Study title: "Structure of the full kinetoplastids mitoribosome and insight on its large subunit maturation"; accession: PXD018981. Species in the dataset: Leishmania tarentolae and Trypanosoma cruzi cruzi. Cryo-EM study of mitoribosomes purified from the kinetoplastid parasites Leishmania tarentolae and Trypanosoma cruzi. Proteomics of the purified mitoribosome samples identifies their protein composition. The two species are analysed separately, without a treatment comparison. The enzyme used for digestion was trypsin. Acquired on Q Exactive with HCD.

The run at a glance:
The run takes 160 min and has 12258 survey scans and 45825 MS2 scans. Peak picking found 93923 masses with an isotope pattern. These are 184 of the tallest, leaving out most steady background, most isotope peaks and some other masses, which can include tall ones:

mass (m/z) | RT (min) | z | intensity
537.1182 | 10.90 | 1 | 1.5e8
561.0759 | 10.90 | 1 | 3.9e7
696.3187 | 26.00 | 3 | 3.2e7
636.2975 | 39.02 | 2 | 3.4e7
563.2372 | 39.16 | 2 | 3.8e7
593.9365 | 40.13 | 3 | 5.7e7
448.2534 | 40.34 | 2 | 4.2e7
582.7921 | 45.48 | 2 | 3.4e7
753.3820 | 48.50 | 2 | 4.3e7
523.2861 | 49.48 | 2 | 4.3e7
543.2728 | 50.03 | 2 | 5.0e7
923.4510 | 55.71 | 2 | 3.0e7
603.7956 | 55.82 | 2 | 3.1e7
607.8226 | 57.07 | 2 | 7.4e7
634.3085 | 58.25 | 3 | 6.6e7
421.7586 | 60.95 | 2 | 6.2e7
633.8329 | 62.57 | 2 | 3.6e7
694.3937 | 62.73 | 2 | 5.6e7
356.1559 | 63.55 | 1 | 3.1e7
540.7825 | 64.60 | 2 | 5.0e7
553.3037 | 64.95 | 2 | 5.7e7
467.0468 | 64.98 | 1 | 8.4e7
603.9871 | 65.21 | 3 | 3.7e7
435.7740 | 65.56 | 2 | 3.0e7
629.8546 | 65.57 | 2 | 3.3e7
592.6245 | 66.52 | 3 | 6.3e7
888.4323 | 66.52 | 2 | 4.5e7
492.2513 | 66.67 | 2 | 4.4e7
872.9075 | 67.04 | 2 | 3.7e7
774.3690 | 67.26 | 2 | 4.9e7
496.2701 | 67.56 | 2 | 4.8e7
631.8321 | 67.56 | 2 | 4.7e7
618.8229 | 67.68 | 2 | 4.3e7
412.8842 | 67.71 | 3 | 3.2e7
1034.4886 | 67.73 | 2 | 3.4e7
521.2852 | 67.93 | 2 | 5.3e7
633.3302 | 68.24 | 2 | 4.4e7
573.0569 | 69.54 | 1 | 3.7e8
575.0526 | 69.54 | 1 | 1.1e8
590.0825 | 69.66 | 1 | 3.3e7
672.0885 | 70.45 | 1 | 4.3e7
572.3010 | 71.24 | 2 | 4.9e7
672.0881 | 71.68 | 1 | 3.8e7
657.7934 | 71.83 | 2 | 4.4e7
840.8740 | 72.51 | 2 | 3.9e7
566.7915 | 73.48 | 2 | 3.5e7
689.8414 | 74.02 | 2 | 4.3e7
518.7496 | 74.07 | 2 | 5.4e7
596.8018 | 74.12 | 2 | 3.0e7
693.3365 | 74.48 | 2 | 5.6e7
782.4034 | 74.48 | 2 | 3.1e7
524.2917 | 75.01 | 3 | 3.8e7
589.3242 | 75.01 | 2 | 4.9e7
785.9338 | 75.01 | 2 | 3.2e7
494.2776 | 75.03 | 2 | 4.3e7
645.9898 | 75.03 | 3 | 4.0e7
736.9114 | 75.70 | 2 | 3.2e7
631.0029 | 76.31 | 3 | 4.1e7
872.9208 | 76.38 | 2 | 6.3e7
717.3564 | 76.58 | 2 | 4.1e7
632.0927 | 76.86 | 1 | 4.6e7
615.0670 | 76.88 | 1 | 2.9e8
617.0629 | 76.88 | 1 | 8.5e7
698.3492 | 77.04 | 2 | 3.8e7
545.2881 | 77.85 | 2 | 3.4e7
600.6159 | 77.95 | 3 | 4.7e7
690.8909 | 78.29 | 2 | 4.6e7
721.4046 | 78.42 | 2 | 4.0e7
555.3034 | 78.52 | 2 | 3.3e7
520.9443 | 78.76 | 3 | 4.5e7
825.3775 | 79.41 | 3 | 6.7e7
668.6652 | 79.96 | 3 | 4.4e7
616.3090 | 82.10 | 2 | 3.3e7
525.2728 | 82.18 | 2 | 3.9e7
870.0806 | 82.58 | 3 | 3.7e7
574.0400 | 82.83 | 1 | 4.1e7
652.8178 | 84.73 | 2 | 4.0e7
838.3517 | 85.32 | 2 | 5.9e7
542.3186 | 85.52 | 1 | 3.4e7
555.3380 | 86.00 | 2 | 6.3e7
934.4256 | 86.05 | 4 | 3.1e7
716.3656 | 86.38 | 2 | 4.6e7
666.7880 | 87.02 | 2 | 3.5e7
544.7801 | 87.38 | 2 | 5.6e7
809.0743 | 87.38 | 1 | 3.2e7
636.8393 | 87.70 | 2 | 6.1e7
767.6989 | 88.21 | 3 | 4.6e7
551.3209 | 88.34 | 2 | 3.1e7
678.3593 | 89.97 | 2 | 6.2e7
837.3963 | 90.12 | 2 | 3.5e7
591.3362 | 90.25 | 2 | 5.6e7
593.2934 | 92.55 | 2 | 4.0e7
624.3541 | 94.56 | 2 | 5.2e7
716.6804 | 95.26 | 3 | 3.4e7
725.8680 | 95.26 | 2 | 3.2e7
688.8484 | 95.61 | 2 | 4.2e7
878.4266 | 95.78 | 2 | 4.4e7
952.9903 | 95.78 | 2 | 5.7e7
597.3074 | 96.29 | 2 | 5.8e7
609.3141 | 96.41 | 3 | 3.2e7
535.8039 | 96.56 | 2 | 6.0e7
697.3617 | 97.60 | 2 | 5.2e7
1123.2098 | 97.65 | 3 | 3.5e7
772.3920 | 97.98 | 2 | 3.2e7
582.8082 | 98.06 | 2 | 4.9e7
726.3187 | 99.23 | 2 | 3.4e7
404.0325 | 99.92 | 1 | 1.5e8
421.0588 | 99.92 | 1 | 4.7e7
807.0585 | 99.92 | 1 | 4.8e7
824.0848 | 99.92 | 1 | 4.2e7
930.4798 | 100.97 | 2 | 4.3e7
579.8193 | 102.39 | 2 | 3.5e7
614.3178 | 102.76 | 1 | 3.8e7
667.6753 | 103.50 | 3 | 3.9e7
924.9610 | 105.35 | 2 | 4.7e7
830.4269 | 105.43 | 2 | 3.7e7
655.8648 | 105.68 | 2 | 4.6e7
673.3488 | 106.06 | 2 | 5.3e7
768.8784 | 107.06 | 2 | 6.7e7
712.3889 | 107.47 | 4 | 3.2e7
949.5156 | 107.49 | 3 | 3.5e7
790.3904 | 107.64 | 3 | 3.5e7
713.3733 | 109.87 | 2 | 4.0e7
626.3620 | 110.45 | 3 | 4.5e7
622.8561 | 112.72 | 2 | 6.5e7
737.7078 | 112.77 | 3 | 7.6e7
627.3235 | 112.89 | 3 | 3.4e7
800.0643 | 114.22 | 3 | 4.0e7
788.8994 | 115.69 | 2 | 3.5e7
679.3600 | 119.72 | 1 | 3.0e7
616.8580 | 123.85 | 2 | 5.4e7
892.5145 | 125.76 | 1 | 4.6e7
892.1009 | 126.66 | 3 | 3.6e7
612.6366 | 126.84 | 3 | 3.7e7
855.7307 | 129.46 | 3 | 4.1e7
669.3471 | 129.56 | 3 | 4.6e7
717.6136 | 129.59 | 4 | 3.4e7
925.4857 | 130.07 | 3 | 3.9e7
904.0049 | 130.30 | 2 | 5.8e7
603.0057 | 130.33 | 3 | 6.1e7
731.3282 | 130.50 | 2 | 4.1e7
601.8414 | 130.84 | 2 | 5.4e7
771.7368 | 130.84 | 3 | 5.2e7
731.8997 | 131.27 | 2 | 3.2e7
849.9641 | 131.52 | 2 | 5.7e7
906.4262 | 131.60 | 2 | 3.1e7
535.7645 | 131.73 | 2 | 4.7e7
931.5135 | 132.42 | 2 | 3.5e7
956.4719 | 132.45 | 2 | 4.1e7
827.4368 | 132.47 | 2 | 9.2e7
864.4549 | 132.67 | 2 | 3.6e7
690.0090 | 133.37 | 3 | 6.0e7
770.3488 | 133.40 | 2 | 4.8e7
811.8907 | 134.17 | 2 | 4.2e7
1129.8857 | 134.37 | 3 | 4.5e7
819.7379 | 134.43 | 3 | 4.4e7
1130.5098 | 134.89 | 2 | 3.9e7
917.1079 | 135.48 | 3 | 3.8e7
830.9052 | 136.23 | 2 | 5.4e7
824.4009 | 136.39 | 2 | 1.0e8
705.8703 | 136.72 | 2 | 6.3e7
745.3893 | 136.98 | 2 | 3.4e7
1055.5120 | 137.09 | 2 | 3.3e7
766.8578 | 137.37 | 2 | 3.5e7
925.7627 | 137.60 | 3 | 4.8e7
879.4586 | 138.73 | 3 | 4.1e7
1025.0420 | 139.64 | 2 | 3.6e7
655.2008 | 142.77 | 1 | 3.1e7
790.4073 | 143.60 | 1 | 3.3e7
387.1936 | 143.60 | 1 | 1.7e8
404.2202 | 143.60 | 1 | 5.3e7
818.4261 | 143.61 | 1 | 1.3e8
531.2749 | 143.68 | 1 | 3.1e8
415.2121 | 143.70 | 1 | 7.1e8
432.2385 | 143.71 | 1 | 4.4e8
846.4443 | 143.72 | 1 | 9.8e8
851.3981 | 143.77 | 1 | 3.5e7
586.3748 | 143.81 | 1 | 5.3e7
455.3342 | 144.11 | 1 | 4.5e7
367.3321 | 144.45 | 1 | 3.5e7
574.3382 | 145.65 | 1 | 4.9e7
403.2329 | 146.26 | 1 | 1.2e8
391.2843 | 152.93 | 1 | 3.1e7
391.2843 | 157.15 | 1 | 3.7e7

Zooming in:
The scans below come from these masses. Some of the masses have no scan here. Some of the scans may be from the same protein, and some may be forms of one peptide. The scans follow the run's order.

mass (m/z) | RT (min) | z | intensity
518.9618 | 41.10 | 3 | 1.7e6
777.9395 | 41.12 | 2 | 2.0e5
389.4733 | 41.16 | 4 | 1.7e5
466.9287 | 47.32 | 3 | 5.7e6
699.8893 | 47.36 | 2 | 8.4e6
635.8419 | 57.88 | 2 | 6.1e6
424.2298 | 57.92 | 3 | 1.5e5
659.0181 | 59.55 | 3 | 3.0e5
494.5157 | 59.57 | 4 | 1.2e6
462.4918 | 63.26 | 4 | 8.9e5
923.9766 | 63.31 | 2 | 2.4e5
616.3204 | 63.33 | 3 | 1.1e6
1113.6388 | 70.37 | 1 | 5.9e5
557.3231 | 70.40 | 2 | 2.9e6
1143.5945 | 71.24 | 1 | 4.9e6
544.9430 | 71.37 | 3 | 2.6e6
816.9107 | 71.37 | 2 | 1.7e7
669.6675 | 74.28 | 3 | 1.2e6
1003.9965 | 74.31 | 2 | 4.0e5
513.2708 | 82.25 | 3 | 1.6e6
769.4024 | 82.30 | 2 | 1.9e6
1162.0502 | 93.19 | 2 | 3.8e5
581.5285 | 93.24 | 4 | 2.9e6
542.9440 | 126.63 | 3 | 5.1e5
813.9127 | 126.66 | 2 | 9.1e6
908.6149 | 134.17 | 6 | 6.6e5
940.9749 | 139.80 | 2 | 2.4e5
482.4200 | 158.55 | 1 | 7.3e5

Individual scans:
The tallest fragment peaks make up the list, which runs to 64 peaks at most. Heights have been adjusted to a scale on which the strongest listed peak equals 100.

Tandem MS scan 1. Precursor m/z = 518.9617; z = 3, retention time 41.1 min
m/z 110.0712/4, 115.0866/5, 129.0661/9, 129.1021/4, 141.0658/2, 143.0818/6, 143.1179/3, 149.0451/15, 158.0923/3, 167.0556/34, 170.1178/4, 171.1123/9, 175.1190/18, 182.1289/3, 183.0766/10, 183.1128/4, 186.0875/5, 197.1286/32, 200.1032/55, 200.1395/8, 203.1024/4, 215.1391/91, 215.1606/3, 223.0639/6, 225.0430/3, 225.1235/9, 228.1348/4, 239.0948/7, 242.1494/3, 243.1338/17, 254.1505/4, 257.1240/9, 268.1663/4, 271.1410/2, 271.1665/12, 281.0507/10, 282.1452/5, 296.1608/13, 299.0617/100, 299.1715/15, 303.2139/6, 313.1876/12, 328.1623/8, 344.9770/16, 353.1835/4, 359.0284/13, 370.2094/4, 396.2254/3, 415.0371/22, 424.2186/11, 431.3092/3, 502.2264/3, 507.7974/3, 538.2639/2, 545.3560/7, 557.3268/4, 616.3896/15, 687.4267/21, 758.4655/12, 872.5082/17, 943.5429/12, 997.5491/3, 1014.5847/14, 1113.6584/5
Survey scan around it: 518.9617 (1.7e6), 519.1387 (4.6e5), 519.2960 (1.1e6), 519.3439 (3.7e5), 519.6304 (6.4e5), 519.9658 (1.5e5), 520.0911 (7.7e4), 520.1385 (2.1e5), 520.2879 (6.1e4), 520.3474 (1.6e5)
Suggested sequence: EIAQVAANAAANKKR - almost certain, 99%
From: Mitochondrial small ribosomal subunit Rsm22 (LtaPh_2403200, A0A640KIN5)
Peak identities: 158.0923 (y1-NH3) | 175.1190 (y1) | 215.1391 (a2) | 225.1235 (b2-H2O) | 242.1494 (int VAA) | 243.1338 (b2) | 257.1240 (int AAN) | 296.1608 (b3-H2O) | 299.1715 (int AQV) | 303.2139 (y2) | 313.1876 (int IAQ) | 328.1623 (int AANA) | 370.2094 (int AQVA) | 424.2186 (b4-H2O) | 431.3092 (y3) | 507.7974 (y10++) | 545.3560 (y4) | 557.3268 (y11++) | 616.3896 (y5) | 687.4267 (y6) | 758.4655 (y7) | 872.5082 (y8) | 943.5429 (y9) | 997.5491 (y10-NH3) | 1014.5847 (y10) | 1113.6584 (y11)

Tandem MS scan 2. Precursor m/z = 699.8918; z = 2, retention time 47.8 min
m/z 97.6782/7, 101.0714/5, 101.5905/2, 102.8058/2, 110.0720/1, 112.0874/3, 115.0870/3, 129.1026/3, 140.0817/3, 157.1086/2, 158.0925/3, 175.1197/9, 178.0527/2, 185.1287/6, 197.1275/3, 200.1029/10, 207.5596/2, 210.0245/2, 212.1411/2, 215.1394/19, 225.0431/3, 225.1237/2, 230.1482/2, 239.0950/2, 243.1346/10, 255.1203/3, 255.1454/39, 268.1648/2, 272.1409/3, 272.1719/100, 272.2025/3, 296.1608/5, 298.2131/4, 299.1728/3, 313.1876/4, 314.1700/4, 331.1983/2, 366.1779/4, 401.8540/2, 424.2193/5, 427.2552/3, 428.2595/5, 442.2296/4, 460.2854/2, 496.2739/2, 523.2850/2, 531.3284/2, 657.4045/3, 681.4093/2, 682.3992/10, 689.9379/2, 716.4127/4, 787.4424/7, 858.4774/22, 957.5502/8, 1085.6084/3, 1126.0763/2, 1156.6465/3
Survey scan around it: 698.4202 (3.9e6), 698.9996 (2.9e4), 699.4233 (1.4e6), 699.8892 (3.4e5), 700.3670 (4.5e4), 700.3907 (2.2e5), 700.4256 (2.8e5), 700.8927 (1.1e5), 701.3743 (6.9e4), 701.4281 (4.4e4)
Relative to scan 1, the neutral mass is about 156.09 Da lighter. Recurring here: that scan's b2. Moved by the same mass: that scan's y5 to 460.2854 (y4 here), y6 to 531.3284 (y5 here), y8 to 716.4127 (y7 here), y9 to 787.4424 (y8 here), y10 to 858.4774 (y9 here).
Suggested sequence: EIAQVAANAAANKK - almost certain, 99%
From: Mitochondrial small ribosomal subunit Rsm22 (LtaPh_2403200, A0A640KIN5)
Peak identities: 101.0714 (Imm-Q) | 129.1026 (y1-H2O) | 215.1394 (a2) | 225.1237 (b2-H2O) | 243.1346 (b2) | 296.1608 (b3-H2O) | 299.1728 (int AQV) | 313.1876 (int IAQ) | 314.1700 (b3) | 424.2193 (b4-H2O) | 442.2296 (b4) | 460.2854 (y4) | 523.2850 (b5-H2O) | 531.3284 (y5) | 716.4127 (y7) | 787.4424 (y8) | 858.4774 (y9) | 957.5502 (y10) | 1085.6084 (y11) | 1156.6465 (y12)

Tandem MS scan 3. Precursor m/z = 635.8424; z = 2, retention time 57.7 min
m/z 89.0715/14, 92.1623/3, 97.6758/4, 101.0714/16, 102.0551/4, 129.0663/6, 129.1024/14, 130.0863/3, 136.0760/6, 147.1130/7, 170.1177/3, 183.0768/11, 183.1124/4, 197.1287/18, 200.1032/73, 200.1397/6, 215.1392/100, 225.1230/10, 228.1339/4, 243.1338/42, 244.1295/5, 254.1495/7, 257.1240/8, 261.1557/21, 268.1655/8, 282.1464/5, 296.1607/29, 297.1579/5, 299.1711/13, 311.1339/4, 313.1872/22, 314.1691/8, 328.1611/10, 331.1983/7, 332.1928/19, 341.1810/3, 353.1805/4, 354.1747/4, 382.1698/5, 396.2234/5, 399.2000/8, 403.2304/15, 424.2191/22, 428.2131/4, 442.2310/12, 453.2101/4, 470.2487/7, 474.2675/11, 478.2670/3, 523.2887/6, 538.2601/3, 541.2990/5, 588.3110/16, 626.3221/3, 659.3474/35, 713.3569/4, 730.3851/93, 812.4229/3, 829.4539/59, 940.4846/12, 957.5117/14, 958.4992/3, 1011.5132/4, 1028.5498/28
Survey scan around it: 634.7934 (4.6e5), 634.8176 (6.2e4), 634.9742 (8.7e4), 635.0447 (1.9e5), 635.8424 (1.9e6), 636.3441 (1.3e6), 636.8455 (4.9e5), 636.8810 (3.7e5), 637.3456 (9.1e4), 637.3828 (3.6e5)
Relative to scan 2, this peptide measures about 128.10 Da lighter. The peaks in common include that scan's b2, b3 and b4. Shifted by that mass: scan 2's y4 to 332.1928 (y3 here), y5 to 403.2304 (y4 here), y7 to 588.3110 (y6 here), y8 to 659.3474 (y7 here), y9 to 730.3851 (y8 here).
Suggested sequence: EIAQVAANAAANK - almost certain, 99%
From: Mitochondrial small ribosomal subunit Rsm22 (LtaPh_2403200, A0A640KIN5)
Peak identities: 101.0714 (Imm-Q) | 102.0551 (a1) | 129.1024 (y1-H2O) | 130.0863 (y1-NH3) | 147.1130 (y1) | 200.1032 (int AQ) | 200.1397 (int QV-CO) | 215.1392 (a2) | 225.1230 (b2-H2O) | 228.1339 (int QV) | 243.1338 (b2) | 244.1295 (y2-NH3) | 257.1240 (int AAN) | 261.1557 (y2) | 296.1607 (b3-H2O) | 299.1711 (int AQV) | 313.1872 (int IAQ) | 314.1691 (b3) | 328.1611 (int AANA) | 332.1928 (y3) | 403.2304 (y4) | 424.2191 (b4-H2O) | 442.2310 (b4) | 474.2675 (y5) | 523.2887 (b5-H2O) | 541.2990 (b5) | 588.3110 (y6) | 659.3474 (y7) | 713.3569 (y8-NH3) | 730.3851 (y8) | 812.4229 (y9-NH3) | 829.4539 (y9) | 940.4846 (y10-NH3) | 957.5117 (y10) | 1028.5498 (y11)

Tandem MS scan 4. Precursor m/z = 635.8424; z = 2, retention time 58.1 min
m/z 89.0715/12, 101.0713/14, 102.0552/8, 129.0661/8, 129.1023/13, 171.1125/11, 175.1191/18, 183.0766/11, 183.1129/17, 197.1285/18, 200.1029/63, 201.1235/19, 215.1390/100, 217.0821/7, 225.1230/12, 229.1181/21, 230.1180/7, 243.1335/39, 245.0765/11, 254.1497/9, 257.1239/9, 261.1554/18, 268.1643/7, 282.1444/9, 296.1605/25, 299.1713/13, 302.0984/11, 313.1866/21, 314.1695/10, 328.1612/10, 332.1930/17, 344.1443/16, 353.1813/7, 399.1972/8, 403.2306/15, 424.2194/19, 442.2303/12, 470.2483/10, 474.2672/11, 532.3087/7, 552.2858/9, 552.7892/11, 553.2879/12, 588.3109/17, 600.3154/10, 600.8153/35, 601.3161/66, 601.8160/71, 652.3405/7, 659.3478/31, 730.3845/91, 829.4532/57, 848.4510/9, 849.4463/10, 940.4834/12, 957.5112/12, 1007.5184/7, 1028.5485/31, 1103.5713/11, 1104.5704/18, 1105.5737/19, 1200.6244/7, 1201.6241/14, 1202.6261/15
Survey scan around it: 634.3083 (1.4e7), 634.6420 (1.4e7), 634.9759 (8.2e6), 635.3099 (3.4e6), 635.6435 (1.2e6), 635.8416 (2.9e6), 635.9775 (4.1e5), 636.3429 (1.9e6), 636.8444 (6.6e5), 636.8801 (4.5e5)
The same precursor as scan 3 and at about the same time. Shared peaks include scan 3's y4, y5, y6, y7, y8, y9, y10 and y11.
Suggested sequence: EIAQVAANAAANK - almost certain, 99%
From: Mitochondrial small ribosomal subunit Rsm22 (LtaPh_2403200, A0A640KIN5)
Peak identities: 101.0713 (Imm-Q) | 102.0552 (a1) | 129.1023 (y1-H2O) | 171.1125 (int VA) | 200.1029 (int AQ) | 215.1390 (a2) | 225.1230 (b2-H2O) | 243.1335 (b2) | 257.1239 (int AAN) | 261.1554 (y2) | 296.1605 (b3-H2O) | 299.1713 (int AQV) | 313.1866 (int IAQ) | 314.1695 (b3) | 328.1612 (int AANA) | 332.1930 (y3) | 403.2306 (y4) | 424.2194 (b4-H2O) | 442.2303 (b4) | 474.2672 (y5) | 588.3109 (y6) | 659.3478 (y7) | 730.3845 (y8) | 829.4532 (y9) | 940.4834 (y10-NH3) | 957.5112 (y10) | 1028.5485 (y11)

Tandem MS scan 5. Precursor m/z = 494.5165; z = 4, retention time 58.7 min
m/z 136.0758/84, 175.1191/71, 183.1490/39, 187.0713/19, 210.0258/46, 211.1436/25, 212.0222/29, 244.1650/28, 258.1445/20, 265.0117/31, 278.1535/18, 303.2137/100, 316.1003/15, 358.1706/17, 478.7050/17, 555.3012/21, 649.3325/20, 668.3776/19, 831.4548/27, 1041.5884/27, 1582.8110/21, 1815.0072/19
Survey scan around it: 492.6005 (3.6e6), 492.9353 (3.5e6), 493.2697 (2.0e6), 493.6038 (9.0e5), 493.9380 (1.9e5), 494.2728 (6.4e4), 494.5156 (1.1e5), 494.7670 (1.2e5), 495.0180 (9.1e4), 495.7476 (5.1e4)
Suggested sequence: KETGENFKPLYLHDKR - highly likely, 90%
From: Mitochondrial small ribosomal subunit Rsm22 (LtaPh_2403200, A0A640KIN5)
Peak identities: 136.0758 (Imm-Y) | 175.1191 (y1) | 183.1490 (int PL-CO) | 187.0713 (int GE) | 211.1436 (int PL) | 258.1445 (b2) | 278.1535 (y4++) | 303.2137 (y2) | 555.3012 (y4) | 668.3776 (y5) | 831.4548 (y6) | 1041.5884 (y8)

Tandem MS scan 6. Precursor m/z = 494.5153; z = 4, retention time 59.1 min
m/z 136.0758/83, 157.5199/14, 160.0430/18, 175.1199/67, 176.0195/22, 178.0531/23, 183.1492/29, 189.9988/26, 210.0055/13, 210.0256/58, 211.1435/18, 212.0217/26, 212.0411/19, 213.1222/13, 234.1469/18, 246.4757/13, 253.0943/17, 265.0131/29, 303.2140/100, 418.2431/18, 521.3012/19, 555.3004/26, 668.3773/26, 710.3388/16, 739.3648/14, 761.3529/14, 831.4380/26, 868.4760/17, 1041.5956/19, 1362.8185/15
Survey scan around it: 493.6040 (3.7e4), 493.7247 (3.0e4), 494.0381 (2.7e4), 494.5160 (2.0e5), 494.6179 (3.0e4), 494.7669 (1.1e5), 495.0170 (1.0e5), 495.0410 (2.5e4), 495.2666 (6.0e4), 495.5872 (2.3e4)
The same precursor as scan 5 and at about the same time. Shared peaks include that scan's y1, y2, y4, y5, y6 and y8.
Suggested sequence: KETGENFKPLYLHDKR - highly likely, 90%
From: Mitochondrial small ribosomal subunit Rsm22 (LtaPh_2403200, A0A640KIN5)
Peak identities: 136.0758 (Imm-Y) | 175.1199 (y1) | 183.1492 (int PL-CO) | 211.1435 (int PL) | 253.0943 (int HD) | 303.2140 (y2) | 418.2431 (y3) | 521.3012 (y8++) | 555.3004 (y4) | 668.3773 (y5) | 831.4380 (y6) | 1041.5956 (y8)

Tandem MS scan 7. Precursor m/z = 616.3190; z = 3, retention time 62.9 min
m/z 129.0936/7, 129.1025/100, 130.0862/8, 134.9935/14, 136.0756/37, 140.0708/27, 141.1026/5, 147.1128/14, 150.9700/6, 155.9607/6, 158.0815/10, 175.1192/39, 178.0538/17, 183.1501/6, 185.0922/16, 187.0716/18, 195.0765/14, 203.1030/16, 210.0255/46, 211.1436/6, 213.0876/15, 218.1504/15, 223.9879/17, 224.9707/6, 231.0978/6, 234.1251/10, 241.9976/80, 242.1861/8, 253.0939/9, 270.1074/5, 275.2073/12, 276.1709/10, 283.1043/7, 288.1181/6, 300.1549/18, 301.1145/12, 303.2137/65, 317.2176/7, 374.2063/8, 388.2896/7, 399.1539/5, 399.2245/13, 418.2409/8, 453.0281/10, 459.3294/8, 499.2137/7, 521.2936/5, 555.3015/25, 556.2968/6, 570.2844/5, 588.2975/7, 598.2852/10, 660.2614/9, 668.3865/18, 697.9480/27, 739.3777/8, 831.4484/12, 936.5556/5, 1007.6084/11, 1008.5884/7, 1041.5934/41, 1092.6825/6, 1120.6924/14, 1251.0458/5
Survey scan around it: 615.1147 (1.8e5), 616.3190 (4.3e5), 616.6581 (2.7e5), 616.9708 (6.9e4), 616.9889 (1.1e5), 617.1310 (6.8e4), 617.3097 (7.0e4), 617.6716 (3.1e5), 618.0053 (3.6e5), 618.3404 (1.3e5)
Relative to scan 6, this peptide measures about 128.10 Da lighter. Recurring here: scan 6's y1, y2, y3, y4, y5, y6, y8 and y8++.
Suggested sequence: ETGENFKPLYLHDKR - almost certain, 99%
From: Mitochondrial small ribosomal subunit Rsm22 (LtaPh_2403200, A0A640KIN5)
Peak identities: 136.0756 (Imm-Y) | 175.1192 (y1) | 203.1030 (a2) | 213.0876 (b2-H2O) | 231.0978 (b2) | 270.1074 (b3-H2O) | 283.1043 (int GEN-H2O) | 288.1181 (b3) | 301.1145 (int GEN) | 303.2137 (y2) | 374.2063 (int PLY) | 399.1539 (b4-H2O) | 418.2409 (y3) | 521.2936 (y8++) | 555.3015 (y4) | 660.2614 (b6-H2O) | 668.3865 (y5) | 739.3777 (int PLYLHD) | 831.4484 (y6) | 1041.5934 (y8)

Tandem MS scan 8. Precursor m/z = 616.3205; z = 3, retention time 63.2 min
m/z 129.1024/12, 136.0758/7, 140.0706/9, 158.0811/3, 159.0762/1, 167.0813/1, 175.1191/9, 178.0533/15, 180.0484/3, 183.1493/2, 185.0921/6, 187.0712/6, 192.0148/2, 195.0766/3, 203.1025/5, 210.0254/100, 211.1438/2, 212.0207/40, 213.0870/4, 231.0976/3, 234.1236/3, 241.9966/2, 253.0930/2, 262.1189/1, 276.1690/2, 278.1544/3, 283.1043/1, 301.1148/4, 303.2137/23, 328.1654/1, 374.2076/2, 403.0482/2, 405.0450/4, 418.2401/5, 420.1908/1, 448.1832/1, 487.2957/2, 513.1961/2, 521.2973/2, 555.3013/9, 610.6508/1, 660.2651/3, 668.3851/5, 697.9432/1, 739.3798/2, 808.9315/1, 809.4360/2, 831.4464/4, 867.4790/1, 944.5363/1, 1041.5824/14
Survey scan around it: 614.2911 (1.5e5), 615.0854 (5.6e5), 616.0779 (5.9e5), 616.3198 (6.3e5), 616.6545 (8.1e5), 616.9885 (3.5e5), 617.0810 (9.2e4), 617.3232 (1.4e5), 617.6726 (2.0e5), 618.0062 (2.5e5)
Same precursor as scan 7 and at about the same time. Shared peaks include that scan's y1, y2, y3, y4, y5, y6, y8 and y8++.
Suggested sequence: ETGENFKPLYLHDKR - almost certain, 99%
From: Mitochondrial small ribosomal subunit Rsm22 (LtaPh_2403200, A0A640KIN5)
Peak identities: 136.0758 (Imm-Y) | 175.1191 (y1) | 203.1025 (a2) | 213.0870 (b2-H2O) | 231.0976 (b2) | 278.1544 (y4++) | 283.1043 (int GEN-H2O) | 301.1148 (int GEN) | 303.2137 (y2) | 374.2076 (int PLY) | 418.2401 (y3) | 448.1832 (int GENF) | 487.2957 (int PLYL) | 513.1961 (b5-H2O) | 521.2973 (y8++) | 555.3013 (y4) | 610.6508 (prec-NH3+++) | 660.2651 (b6-H2O) | 668.3851 (y5) | 739.3798 (int PLYLHD) | 808.9315 (y13++) | 809.4360 (y13++ isotope) | 831.4464 (y6) | 944.5363 (y7) | 1041.5824 (y8)

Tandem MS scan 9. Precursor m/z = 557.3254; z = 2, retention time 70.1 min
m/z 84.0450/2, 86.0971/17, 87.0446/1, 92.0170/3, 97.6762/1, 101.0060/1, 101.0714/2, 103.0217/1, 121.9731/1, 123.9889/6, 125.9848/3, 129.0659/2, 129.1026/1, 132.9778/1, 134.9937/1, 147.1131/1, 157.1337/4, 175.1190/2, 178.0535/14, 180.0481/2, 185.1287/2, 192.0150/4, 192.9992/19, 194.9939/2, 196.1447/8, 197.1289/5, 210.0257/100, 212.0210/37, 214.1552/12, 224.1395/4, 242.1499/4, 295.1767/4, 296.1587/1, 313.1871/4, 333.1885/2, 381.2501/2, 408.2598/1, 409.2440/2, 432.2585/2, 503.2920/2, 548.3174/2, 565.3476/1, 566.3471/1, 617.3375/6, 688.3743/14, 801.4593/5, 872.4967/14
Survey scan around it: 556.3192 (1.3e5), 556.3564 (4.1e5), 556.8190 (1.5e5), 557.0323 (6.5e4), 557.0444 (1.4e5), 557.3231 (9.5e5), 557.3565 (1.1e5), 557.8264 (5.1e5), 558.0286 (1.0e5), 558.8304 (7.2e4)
Suggested sequence: QIAIANAVASR - almost certain, 99%
From: Mitochondrial small ribosomal subunit Rsm22 (LtaPh_2403200, A0A640KIN5)
Peak identities: 84.0450 (Imm-Q-NH3) | 86.0971 (Imm-L/I) | 101.0714 (a1) | 175.1190 (y1) | 214.1552 (a2) | 224.1395 (b2-H2O) | 242.1499 (b2) | 295.1767 (b3-H2O) | 296.1587 (b3-NH3) | 313.1871 (b3) | 333.1885 (y3) | 408.2598 (b4-H2O) | 409.2440 (b4-NH3) | 432.2585 (y4) | 503.2920 (y5) | 548.3174 (prec-H2O++) | 617.3375 (y6) | 688.3743 (y7) | 801.4593 (y8) | 872.4967 (y9)

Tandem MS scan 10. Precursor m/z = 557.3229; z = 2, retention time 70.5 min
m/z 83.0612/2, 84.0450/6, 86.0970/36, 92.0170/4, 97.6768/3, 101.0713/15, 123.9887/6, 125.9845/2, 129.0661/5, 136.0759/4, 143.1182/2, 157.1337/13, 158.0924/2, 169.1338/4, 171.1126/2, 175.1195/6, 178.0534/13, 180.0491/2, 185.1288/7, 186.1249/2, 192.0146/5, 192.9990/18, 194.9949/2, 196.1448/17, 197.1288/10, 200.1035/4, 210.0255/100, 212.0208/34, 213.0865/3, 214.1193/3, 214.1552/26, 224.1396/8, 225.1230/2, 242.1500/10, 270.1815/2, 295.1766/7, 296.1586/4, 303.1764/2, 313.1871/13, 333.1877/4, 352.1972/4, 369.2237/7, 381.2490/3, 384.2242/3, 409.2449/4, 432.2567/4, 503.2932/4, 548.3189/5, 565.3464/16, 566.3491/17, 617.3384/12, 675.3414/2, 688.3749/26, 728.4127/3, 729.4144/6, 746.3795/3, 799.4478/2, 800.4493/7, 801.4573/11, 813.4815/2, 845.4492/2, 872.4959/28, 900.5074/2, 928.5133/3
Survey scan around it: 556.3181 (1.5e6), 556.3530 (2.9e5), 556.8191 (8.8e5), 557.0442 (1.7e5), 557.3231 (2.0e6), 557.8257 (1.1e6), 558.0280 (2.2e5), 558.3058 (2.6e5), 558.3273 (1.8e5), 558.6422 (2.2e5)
The same precursor as scan 9 and at about the same time. Recurring here: that scan's y1, y3, y4, y5, y6, y7, y8 and y9.
Suggested sequence: QIAIANAVASR - almost certain, 99%
From: Mitochondrial small ribosomal subunit Rsm22 (LtaPh_2403200, A0A640KIN5)
Peak identities: 84.0450 (Imm-Q-NH3) | 86.0970 (Imm-L/I) | 101.0713 (a1) | 158.0924 (y1-NH3) | 175.1195 (y1) | 214.1552 (a2) | 224.1396 (b2-H2O) | 225.1230 (b2-NH3) | 242.1500 (b2) | 295.1766 (b3-H2O) | 296.1586 (b3-NH3) | 313.1871 (b3) | 333.1877 (y3) | 409.2449 (b4-NH3) | 432.2567 (y4) | 503.2932 (y5) | 548.3189 (prec-H2O++) | 617.3384 (y6) | 688.3749 (y7) | 801.4573 (y8) | 872.4959 (y9)
Probable second peptide in the scan: ALQAYPVPPR [z=2] - 185.1288 (b2) | 369.2237 (y3) | 384.2242 (b4) | 565.3464 (y5) | 728.4127 (y6) | 799.4478 (y7)

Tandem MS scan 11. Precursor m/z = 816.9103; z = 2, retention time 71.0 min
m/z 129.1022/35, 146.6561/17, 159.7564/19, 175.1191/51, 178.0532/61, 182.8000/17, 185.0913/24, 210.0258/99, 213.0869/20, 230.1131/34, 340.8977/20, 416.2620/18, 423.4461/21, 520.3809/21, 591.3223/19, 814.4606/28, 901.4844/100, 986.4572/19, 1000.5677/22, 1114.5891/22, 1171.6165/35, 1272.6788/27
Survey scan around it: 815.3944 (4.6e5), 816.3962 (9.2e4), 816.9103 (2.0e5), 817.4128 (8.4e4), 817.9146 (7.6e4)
Suggested sequence: QTMTGNVSAQAQQLR - almost certain, 99%
From: Mitochondrial small ribosomal subunit Rsm22 (LtaPh_2403200, A0A640KIN5)
Peak identities: 175.1191 (y1) | 213.0869 (b2-NH3) | 230.1131 (b2) | 416.2620 (y3) | 814.4606 (y7) | 901.4844 (y8) | 1000.5677 (y9) | 1114.5891 (y10) | 1171.6165 (y11) | 1272.6788 (y12)

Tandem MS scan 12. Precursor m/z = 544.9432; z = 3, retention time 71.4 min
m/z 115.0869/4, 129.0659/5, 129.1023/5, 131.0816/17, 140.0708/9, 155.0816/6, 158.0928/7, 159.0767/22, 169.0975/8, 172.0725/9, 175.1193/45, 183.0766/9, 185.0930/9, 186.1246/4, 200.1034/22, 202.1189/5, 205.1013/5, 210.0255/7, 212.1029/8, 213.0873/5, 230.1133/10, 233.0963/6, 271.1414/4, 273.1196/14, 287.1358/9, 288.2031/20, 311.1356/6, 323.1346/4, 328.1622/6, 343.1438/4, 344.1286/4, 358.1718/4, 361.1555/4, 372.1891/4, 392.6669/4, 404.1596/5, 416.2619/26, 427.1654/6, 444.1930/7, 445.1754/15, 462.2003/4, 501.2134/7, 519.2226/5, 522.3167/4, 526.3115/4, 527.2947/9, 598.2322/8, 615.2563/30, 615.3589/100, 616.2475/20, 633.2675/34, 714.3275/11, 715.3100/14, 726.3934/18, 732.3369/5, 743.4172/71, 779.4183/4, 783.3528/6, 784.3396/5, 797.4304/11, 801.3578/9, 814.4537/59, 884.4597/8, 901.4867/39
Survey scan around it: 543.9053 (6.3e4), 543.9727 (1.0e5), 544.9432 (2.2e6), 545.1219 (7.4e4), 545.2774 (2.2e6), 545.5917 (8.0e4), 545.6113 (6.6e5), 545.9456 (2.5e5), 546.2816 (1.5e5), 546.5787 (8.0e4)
Same neutral mass as scan 11, at another charge and at about the same time. Shared peaks include that scan's b2, y1, y3, y7 and y8.
Suggested sequence: QTMTGNVSAQAQQLR - almost certain, 99%
From: Mitochondrial small ribosomal subunit Rsm22 (LtaPh_2403200, A0A640KIN5)
Peak identities: 131.0816 (int TG-CO) | 158.0928 (y1-NH3) | 159.0767 (int TG) | 172.0725 (int GN) | 175.1193 (y1) | 200.1034 (int AQ) | 202.1189 (a2) | 205.1013 (int TM-CO) | 212.1029 (b2-H2O) | 213.0873 (b2-NH3) | 230.1133 (b2) | 233.0963 (int TM) | 271.1414 (int GNV) | 273.1196 (int TGN) | 287.1358 (int SAQ) | 288.2031 (y2) | 328.1622 (int QAQ) | 343.1438 (b3-H2O) | 344.1286 (b3-NH3) | 358.1718 (int GNVS) | 361.1555 (b3) | 372.1891 (int TGNV) | 404.1596 (int MTGN) | 416.2619 (y3) | 444.1930 (b4-H2O) | 445.1754 (b4-NH3) | 462.2003 (b4) | 501.2134 (b5-H2O) | 519.2226 (b5) | 526.3115 (y4-H2O) | 527.2947 (y4-NH3) | 615.2563 (b6-H2O) | 615.3589 (y5) | 633.2675 (b6) | 714.3275 (b7-H2O) | 715.3100 (b7-NH3) | 726.3934 (y6-NH3) | 732.3369 (b7) | 743.4172 (y6) | 797.4304 (y7-NH3) | 801.3578 (b8-H2O) | 814.4537 (y7) | 884.4597 (y8-NH3) | 901.4867 (y8)

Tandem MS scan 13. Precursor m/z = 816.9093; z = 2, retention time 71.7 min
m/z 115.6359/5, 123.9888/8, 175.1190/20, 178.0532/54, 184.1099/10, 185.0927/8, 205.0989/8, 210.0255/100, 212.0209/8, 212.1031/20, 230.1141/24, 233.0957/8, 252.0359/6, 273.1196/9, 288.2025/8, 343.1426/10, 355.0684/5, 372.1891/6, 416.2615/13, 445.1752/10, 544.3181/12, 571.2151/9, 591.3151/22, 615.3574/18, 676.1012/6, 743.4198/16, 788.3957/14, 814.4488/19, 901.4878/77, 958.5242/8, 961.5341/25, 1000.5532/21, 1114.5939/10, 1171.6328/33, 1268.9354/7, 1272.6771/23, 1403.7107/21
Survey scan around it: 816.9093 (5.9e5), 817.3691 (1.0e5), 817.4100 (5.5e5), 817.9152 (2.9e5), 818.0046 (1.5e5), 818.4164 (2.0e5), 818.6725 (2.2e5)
Same precursor as scan 11. Shared peaks include scan 11's y1, y3, y7, y8, y9, y10, y11 and y12.
Suggested sequence: QTMTGNVSAQAQQLR - almost certain, 99%
From: Mitochondrial small ribosomal subunit Rsm22 (LtaPh_2403200, A0A640KIN5)
Peak identities: 175.1190 (y1) | 205.0989 (int TM-CO) | 212.1031 (b2-H2O) | 230.1141 (b2) | 233.0957 (int TM) | 273.1196 (int TGN) | 288.2025 (y2) | 343.1426 (b3-H2O) | 372.1891 (int TGNV) | 416.2615 (y3) | 445.1752 (b4-NH3) | 544.3181 (y4) | 615.3574 (y5) | 743.4198 (y6) | 814.4488 (y7) | 901.4878 (y8) | 1000.5532 (y9) | 1114.5939 (y10) | 1171.6328 (y11) | 1272.6771 (y12) | 1403.7107 (y13)

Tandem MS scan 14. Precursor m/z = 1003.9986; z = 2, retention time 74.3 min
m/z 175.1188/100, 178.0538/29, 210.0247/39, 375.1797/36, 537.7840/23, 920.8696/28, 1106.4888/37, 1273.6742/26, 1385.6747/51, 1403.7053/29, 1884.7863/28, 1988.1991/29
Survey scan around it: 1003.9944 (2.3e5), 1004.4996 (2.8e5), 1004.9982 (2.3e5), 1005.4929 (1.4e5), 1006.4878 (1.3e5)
Suggested sequence: SMRQTMTGNVSAQAQQLR - about even, 60%
From: Mitochondrial small ribosomal subunit Rsm22 (LtaPh_2403200, A0A640KIN5), if the peptide is right
Peak identities: 175.1188 (y1) | 375.1797 (b3) | 1106.4888 (b10) | 1385.6747 (y13-H2O) | 1403.7053 (y13)

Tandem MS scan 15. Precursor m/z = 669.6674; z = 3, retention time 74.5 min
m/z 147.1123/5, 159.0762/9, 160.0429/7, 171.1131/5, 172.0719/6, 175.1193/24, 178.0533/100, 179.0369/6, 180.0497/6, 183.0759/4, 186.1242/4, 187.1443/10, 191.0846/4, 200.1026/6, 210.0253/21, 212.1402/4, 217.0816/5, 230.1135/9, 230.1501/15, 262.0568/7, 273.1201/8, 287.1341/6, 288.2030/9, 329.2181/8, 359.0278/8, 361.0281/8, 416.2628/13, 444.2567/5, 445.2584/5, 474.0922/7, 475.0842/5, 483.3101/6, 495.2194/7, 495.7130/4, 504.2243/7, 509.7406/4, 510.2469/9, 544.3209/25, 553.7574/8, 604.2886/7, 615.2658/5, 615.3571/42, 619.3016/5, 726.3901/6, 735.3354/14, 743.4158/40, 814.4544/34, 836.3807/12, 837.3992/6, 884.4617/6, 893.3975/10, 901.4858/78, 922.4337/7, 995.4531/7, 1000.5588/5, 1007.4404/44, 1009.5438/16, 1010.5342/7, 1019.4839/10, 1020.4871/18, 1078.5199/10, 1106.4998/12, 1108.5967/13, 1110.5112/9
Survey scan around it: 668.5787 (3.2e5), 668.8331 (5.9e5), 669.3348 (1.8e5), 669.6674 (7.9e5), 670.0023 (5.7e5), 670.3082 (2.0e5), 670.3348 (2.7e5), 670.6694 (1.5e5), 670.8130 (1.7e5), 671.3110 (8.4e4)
Against scan 12, the neutral mass is about 374.17 Da heavier. Shared peaks include that scan's y1, y2, y3, y5, y6, y7 and y8. Moved by the same mass: that scan's b2 to 604.2886 (b5 here), b3 to 735.3354 (b6 here), b4 to 836.3807 (b7 here), b5 to 893.3975 (b8 here), b6 to 1007.4404 (b9 here).
Suggested sequence: SMRQTMTGNVSAQAQQLR - almost certain, 99%
From: Mitochondrial small ribosomal subunit Rsm22 (LtaPh_2403200, A0A640KIN5)
Peak identities: 159.0762 (int TG) | 172.0719 (int GN) | 175.1193 (y1) | 191.0846 (a2) | 200.1026 (int AQ) | 230.1135 (int QT) | 273.1201 (int TGN) | 287.1341 (int SAQ) | 288.2030 (y2) | 416.2628 (y3) | 495.2194 (b9-H2O++) | 495.7130 (b9-NH3++) | 504.2243 (b9++) | 544.3209 (y4) | 553.7574 (b10++) | 604.2886 (b5) | 615.3571 (y5) | 726.3901 (y6-NH3) | 735.3354 (b6) | 743.4158 (y6) | 814.4544 (y7) | 836.3807 (b7) | 884.4617 (y8-NH3) | 893.3975 (b8) | 901.4858 (y8) | 1000.5588 (y9) | 1007.4404 (b9) | 1078.5199 (a10) | 1106.4998 (b10)

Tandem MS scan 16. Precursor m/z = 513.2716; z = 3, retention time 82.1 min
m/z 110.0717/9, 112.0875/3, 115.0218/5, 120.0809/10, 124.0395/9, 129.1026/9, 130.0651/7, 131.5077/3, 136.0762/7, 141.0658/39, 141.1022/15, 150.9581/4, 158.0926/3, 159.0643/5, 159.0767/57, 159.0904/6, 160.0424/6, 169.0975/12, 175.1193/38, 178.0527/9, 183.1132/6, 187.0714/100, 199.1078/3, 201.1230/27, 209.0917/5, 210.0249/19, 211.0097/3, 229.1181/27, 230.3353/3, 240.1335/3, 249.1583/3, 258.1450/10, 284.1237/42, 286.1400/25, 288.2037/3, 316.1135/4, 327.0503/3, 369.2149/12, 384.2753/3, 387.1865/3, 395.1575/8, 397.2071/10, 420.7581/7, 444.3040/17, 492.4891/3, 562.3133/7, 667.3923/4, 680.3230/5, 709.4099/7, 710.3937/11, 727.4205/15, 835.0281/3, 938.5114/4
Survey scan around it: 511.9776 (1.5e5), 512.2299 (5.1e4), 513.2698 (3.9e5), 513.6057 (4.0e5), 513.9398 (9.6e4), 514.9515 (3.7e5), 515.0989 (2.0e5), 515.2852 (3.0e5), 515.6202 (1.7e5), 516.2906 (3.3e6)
Suggested sequence: GEVEPADLPADLRR - almost certain, 99%
From: Mitochondrial small ribosomal subunit Rsm22 (LtaPh_2403200, A0A640KIN5)
Peak identities: 112.0875 (Imm-R-NH3) | 141.1022 (int PA-CO) | 158.0926 (y1-NH3) | 159.0767 (a2) | 169.0975 (int PA) | 175.1193 (y1) | 187.0714 (b2) | 201.1230 (int EV-CO) | 229.1181 (int EV) | 258.1450 (a3) | 284.1237 (int PAD) | 286.1400 (b3) | 397.2071 (int VEPA) | 420.7581 (y7++) | 444.3040 (y3) | 562.3133 (y10++) | 709.4099 (y6-H2O) | 710.3937 (y6-NH3) | 727.4205 (y6) | 938.5114 (y8-NH3)

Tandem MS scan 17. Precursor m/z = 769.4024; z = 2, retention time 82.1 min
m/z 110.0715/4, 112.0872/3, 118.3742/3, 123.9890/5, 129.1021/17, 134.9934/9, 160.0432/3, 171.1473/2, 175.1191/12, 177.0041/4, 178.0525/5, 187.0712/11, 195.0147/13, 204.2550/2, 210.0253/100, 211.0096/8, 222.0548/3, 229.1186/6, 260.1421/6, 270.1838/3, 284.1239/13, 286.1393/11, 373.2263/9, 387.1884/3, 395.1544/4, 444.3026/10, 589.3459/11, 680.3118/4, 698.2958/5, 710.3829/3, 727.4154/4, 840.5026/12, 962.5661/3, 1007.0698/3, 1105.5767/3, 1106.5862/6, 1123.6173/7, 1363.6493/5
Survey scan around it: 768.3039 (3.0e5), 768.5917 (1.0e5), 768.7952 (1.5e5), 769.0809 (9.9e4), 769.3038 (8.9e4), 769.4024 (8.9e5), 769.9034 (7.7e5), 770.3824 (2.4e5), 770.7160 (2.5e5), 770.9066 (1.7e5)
The same neutral mass as scan 16, in a different charge state and at about the same time. The peaks in common include that scan's b2, b3, y1, y3 and y6.
Suggested sequence: GEVEPADLPADLRR - almost certain, 99%
From: Mitochondrial small ribosomal subunit Rsm22 (LtaPh_2403200, A0A640KIN5)
Peak identities: 112.0872 (Imm-R-NH3) | 175.1191 (y1) | 187.0712 (b2) | 284.1239 (int PAD) | 286.1393 (b3) | 444.3026 (y3) | 698.2958 (b7) | 727.4154 (y6) | 840.5026 (y7) | 1106.5862 (y10-NH3) | 1123.6173 (y10)

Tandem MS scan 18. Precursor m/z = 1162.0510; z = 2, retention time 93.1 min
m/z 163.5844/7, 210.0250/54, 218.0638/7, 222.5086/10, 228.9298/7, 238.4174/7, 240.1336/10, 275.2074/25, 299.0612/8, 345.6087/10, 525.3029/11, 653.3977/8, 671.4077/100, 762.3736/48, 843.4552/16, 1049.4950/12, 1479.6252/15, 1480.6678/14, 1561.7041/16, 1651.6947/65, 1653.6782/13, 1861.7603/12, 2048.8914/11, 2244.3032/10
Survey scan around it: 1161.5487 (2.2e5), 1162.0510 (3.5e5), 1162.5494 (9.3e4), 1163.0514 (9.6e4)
Suggested sequence: YREVVDGTEWEDGDPLGEKK selected as M+1 - highly likely, 90%
From: Mitochondrial small ribosomal subunit Rsm22 (LtaPh_2403200, A0A640KIN5)
Peak identities: 275.2074 (y2) | 525.3029 (int PLGEK) | 653.3977 (y6-H2O) | 671.4077 (y6) | 762.3736 (b6) | 843.4552 (y8) | 1049.4950 (b9) | 1479.6252 (b12) | 1651.6947 (b14)

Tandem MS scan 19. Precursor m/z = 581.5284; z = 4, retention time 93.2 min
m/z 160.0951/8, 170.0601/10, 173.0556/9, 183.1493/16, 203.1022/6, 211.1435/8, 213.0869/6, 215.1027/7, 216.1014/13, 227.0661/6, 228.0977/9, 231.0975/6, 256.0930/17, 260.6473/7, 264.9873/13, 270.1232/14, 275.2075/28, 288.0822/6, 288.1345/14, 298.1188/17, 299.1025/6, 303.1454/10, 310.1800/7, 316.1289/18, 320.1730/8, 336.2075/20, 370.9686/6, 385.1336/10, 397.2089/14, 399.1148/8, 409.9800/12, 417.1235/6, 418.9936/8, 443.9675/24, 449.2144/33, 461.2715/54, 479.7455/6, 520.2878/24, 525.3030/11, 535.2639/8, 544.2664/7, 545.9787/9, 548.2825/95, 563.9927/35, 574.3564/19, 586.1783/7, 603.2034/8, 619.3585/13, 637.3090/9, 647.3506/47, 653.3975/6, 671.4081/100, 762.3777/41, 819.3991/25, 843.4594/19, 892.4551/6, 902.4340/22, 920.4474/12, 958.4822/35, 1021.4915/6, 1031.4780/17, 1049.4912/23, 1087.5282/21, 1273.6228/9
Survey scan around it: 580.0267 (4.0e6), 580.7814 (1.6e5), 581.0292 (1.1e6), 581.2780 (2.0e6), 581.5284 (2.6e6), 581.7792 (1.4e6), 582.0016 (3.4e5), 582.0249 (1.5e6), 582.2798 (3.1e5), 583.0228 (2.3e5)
Suggested sequence: YREVVDGTEWEDGDPLGEKK selected as M+1 - almost certain, 99%
From: Mitochondrial small ribosomal subunit Rsm22 (LtaPh_2403200, A0A640KIN5)
Peak identities: 173.0556 (int DG) | 183.1493 (int PL-CO) | 203.1022 (int TE-CO) | 211.1435 (int PL) | 213.0869 (int DP) | 215.1027 (int VD) | 231.0975 (int TE) | 275.2075 (y2) | 288.0822 (int DGD) | 288.1345 (int EW-CO) | 298.1188 (int EW-H2O) | 303.1454 (b2-NH3) | 316.1289 (int EW) | 320.1730 (b2) | 336.2075 (y6++) | 385.1336 (int DGDP) | 397.2089 (int PLGE) | 417.1235 (int EDGD) | 449.2144 (b3) | 461.2715 (y4) | 479.7455 (y9++) | 520.2878 (a4) | 525.3030 (int PLGEK) | 535.2639 (y10-H2O++) | 544.2664 (y10++) | 548.2825 (b4) | 574.3564 (y5) | 619.3585 (a5) | 637.3090 (y11++) | 647.3506 (b5) | 653.3975 (y6-H2O) | 671.4081 (y6) | 762.3777 (b6) | 819.3991 (b7) | 843.4594 (y8) | 892.4551 (a8) | 902.4340 (b8-H2O) | 920.4474 (b8) | 958.4822 (y9) | 1021.4915 (a9) | 1031.4780 (b9-H2O) | 1049.4912 (b9) | 1087.5282 (y10)

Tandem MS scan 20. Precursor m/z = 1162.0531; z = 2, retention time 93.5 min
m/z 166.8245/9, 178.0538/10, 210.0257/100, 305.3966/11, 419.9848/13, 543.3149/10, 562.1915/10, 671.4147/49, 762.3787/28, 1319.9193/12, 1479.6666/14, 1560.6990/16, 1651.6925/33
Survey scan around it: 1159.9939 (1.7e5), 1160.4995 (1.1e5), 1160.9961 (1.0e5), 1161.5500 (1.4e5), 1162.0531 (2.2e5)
Suggested sequence: YREVVDGTEWEDGDPLGEKK selected as M+1 - about even, 60%
From: Mitochondrial small ribosomal subunit Rsm22 (LtaPh_2403200, A0A640KIN5), if the peptide is right
Peak identities: 671.4147 (y6) | 762.3787 (b6) | 1479.6666 (b12) | 1560.6990 (y14) | 1651.6925 (b14)

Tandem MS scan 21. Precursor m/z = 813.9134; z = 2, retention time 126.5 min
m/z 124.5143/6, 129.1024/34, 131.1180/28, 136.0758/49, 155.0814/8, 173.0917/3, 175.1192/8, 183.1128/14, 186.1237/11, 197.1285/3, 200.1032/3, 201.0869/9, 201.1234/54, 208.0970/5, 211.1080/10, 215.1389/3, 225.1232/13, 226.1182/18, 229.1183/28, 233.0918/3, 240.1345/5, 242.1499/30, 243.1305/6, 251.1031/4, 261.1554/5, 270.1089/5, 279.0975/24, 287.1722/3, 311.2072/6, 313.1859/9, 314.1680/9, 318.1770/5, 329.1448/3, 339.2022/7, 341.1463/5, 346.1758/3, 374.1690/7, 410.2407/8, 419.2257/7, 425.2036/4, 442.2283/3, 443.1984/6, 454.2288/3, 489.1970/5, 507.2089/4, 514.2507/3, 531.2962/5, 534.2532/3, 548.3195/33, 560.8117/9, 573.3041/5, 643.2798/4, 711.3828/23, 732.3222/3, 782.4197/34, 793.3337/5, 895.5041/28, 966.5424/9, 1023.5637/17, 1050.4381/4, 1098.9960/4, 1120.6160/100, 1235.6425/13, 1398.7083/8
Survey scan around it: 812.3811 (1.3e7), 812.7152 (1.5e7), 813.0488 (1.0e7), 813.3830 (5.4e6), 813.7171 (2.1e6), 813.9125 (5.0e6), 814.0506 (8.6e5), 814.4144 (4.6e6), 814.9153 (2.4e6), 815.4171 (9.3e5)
Suggested sequence: EVYDPGALAYPLYR - almost certain, 99%
From: Mitochondrial small ribosomal subunit Rsm22 (LtaPh_2403200, A0A640KIN5)
Peak identities: 136.0758 (Imm-Y) | 155.0814 (int PG) | 175.1192 (y1) | 201.1234 (a2) | 211.1080 (b2-H2O) | 226.1182 (int PGA) | 229.1183 (b2) | 242.1499 (int GAL) | 251.1031 (int YD-CO) | 270.1089 (int DPG) | 279.0975 (int YD) | 313.1859 (int GALA) | 339.2022 (int PGAL) | 341.1463 (int DPGA) | 374.1690 (b3-H2O) | 410.2407 (int PGALA) | 419.2257 (int ALAY) | 489.1970 (b4-H2O) | 507.2089 (b4) | 531.2962 (y4-NH3) | 548.3195 (y4) | 560.8117 (y10++) | 573.3041 (int PGALAY) | 711.3828 (y5) | 732.3222 (b7) | 782.4197 (y6) | 895.5041 (y7) | 966.5424 (y8) | 1023.5637 (y9) | 1120.6160 (y10) | 1235.6425 (y11) | 1398.7083 (y12)

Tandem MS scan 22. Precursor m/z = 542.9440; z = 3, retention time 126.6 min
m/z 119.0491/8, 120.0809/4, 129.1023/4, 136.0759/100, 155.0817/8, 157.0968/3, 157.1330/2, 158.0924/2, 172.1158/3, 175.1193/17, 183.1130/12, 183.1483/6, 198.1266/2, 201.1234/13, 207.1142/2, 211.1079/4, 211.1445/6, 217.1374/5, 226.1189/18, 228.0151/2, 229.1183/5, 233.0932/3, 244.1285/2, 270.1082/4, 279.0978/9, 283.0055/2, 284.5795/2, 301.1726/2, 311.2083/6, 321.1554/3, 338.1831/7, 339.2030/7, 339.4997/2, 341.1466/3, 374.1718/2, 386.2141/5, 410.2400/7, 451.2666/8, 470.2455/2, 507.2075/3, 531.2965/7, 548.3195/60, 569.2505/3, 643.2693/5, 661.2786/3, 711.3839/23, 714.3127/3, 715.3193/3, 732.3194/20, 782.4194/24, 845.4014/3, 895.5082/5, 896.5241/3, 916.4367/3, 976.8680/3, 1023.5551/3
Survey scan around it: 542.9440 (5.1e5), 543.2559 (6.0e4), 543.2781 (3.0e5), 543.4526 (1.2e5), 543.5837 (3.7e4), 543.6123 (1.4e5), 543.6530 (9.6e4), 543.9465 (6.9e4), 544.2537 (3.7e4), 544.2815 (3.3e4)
Same neutral mass as scan 21, at another charge and at about the same time. Shared peaks include scan 21's b4, b7, y1, y4, y5, y6, y7 and y9.
Suggested sequence: EVYDPGALAYPLYR - almost certain, 99%
From: Mitochondrial small ribosomal subunit Rsm22 (LtaPh_2403200, A0A640KIN5)
Peak identities: 136.0759 (Imm-Y) | 155.0817 (int PG) | 158.0924 (y1-NH3) | 175.1193 (y1) | 183.1483 (int PL-CO) | 201.1234 (a2) | 211.1079 (b2-H2O) | 211.1445 (int PL) | 226.1189 (int PGA) | 229.1183 (b2) | 270.1082 (int DPG) | 279.0978 (int YD) | 321.1554 (y2-NH3) | 338.1831 (y2) | 339.2030 (int PGAL) | 341.1466 (int DPGA) | 374.1718 (b3-H2O) | 410.2400 (int PGALA) | 451.2666 (y3) | 507.2075 (b4) | 531.2965 (y4-NH3) | 548.3195 (y4) | 643.2693 (b6-H2O) | 661.2786 (b6) | 711.3839 (y5) | 714.3127 (b7-H2O) | 732.3194 (b7) | 782.4194 (y6) | 845.4014 (b8) | 895.5082 (y7) | 916.4367 (b9) | 1023.5551 (y9)

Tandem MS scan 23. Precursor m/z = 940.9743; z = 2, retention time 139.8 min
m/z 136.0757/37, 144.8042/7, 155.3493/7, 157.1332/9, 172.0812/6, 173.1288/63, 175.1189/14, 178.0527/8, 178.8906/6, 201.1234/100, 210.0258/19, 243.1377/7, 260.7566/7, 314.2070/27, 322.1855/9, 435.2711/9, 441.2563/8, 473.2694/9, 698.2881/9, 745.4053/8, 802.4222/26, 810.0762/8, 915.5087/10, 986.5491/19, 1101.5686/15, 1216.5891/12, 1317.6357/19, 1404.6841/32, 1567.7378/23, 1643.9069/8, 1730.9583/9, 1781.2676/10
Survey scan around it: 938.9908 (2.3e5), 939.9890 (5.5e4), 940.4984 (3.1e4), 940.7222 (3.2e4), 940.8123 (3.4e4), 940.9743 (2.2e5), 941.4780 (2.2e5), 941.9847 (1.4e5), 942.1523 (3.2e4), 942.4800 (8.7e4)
Suggested sequence: TVLYSTDDAIGYFLFR - almost certain, 99%
From: Mitochondrial small ribosomal subunit Rsm22 (LtaPh_2403200, A0A640KIN5)
Peak identities: 136.0757 (Imm-Y) | 173.1288 (a2) | 175.1189 (y1) | 201.1234 (b2) | 314.2070 (b3) | 322.1855 (y2) | 435.2711 (y3) | 745.4053 (y5) | 802.4222 (y6) | 915.5087 (y7) | 986.5491 (y8) | 1101.5686 (y9) | 1216.5891 (y10) | 1317.6357 (y11) | 1404.6841 (y12) | 1567.7378 (y13)

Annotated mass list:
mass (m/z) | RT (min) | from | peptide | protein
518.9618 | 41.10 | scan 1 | EIAQVAANAAANKKR | Mitochondrial small ribosomal subunit Rsm22 (A0A640KIN5)
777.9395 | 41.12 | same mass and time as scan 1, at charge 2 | EIAQVAANAAANKKR | Mitochondrial small ribosomal subunit Rsm22 (A0A640KIN5)
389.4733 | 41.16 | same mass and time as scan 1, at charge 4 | EIAQVAANAAANKKR | Mitochondrial small ribosomal subunit Rsm22 (A0A640KIN5)
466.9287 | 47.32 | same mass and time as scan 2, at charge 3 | EIAQVAANAAANKK | Mitochondrial small ribosomal subunit Rsm22 (A0A640KIN5)
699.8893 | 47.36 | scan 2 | EIAQVAANAAANKK | Mitochondrial small ribosomal subunit Rsm22 (A0A640KIN5)
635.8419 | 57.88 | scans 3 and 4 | EIAQVAANAAANK | Mitochondrial small ribosomal subunit Rsm22 (A0A640KIN5)
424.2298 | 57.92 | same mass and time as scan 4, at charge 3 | EIAQVAANAAANK | Mitochondrial small ribosomal subunit Rsm22 (A0A640KIN5)
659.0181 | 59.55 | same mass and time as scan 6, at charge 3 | KETGENFKPLYLHDKR | Mitochondrial small ribosomal subunit Rsm22 (A0A640KIN5)
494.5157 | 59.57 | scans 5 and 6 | KETGENFKPLYLHDKR | Mitochondrial small ribosomal subunit Rsm22 (A0A640KIN5)
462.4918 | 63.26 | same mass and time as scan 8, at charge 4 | ETGENFKPLYLHDKR | Mitochondrial small ribosomal subunit Rsm22 (A0A640KIN5)
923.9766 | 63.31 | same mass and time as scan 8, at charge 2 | ETGENFKPLYLHDKR | Mitochondrial small ribosomal subunit Rsm22 (A0A640KIN5)
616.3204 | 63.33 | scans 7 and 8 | ETGENFKPLYLHDKR | Mitochondrial small ribosomal subunit Rsm22 (A0A640KIN5)
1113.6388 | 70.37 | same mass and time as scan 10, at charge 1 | QIAIANAVASR | Mitochondrial small ribosomal subunit Rsm22 (A0A640KIN5)
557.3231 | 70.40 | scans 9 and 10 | QIAIANAVASR | Mitochondrial small ribosomal subunit Rsm22 (A0A640KIN5)
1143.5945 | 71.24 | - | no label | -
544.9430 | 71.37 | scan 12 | QTMTGNVSAQAQQLR | Mitochondrial small ribosomal subunit Rsm22 (A0A640KIN5)
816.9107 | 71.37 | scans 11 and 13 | QTMTGNVSAQAQQLR | Mitochondrial small ribosomal subunit Rsm22 (A0A640KIN5)
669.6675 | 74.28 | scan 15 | SMRQTMTGNVSAQAQQLR | Mitochondrial small ribosomal subunit Rsm22 (A0A640KIN5)
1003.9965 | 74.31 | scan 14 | SMRQTMTGNVSAQAQQLR (uncertain) | Mitochondrial small ribosomal subunit Rsm22 (A0A640KIN5), if the peptide is right
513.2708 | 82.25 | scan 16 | GEVEPADLPADLRR | Mitochondrial small ribosomal subunit Rsm22 (A0A640KIN5)
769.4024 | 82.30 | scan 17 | GEVEPADLPADLRR | Mitochondrial small ribosomal subunit Rsm22 (A0A640KIN5)
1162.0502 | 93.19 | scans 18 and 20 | YREVVDGTEWEDGDPLGEKK selected as M+1 | Mitochondrial small ribosomal subunit Rsm22 (A0A640KIN5)
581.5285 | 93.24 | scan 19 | YREVVDGTEWEDGDPLGEKK selected as M+1 | Mitochondrial small ribosomal subunit Rsm22 (A0A640KIN5)
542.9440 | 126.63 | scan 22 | EVYDPGALAYPLYR | Mitochondrial small ribosomal subunit Rsm22 (A0A640KIN5)
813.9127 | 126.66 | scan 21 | EVYDPGALAYPLYR | Mitochondrial small ribosomal subunit Rsm22 (A0A640KIN5)
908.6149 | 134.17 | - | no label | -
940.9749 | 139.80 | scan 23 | TVLYSTDDAIGYFLFR | Mitochondrial small ribosomal subunit Rsm22 (A0A640KIN5)
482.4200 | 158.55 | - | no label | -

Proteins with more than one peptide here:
- Scans 1, 2, 3, 4, 5, 6, 7, 8, 9, 10, 11, 12, 13, 15, 16, 17, 18, 19, 21, 22 and 23: 12 peptides of Mitochondrial small ribosomal subunit Rsm22 (LtaPh_2403200, A0A640KIN5). These scans cover residues 207-222, 241-267, 310-341, 372-400 and 410-429 of its 1040 residues. Scans 14 and 20 may belong here too.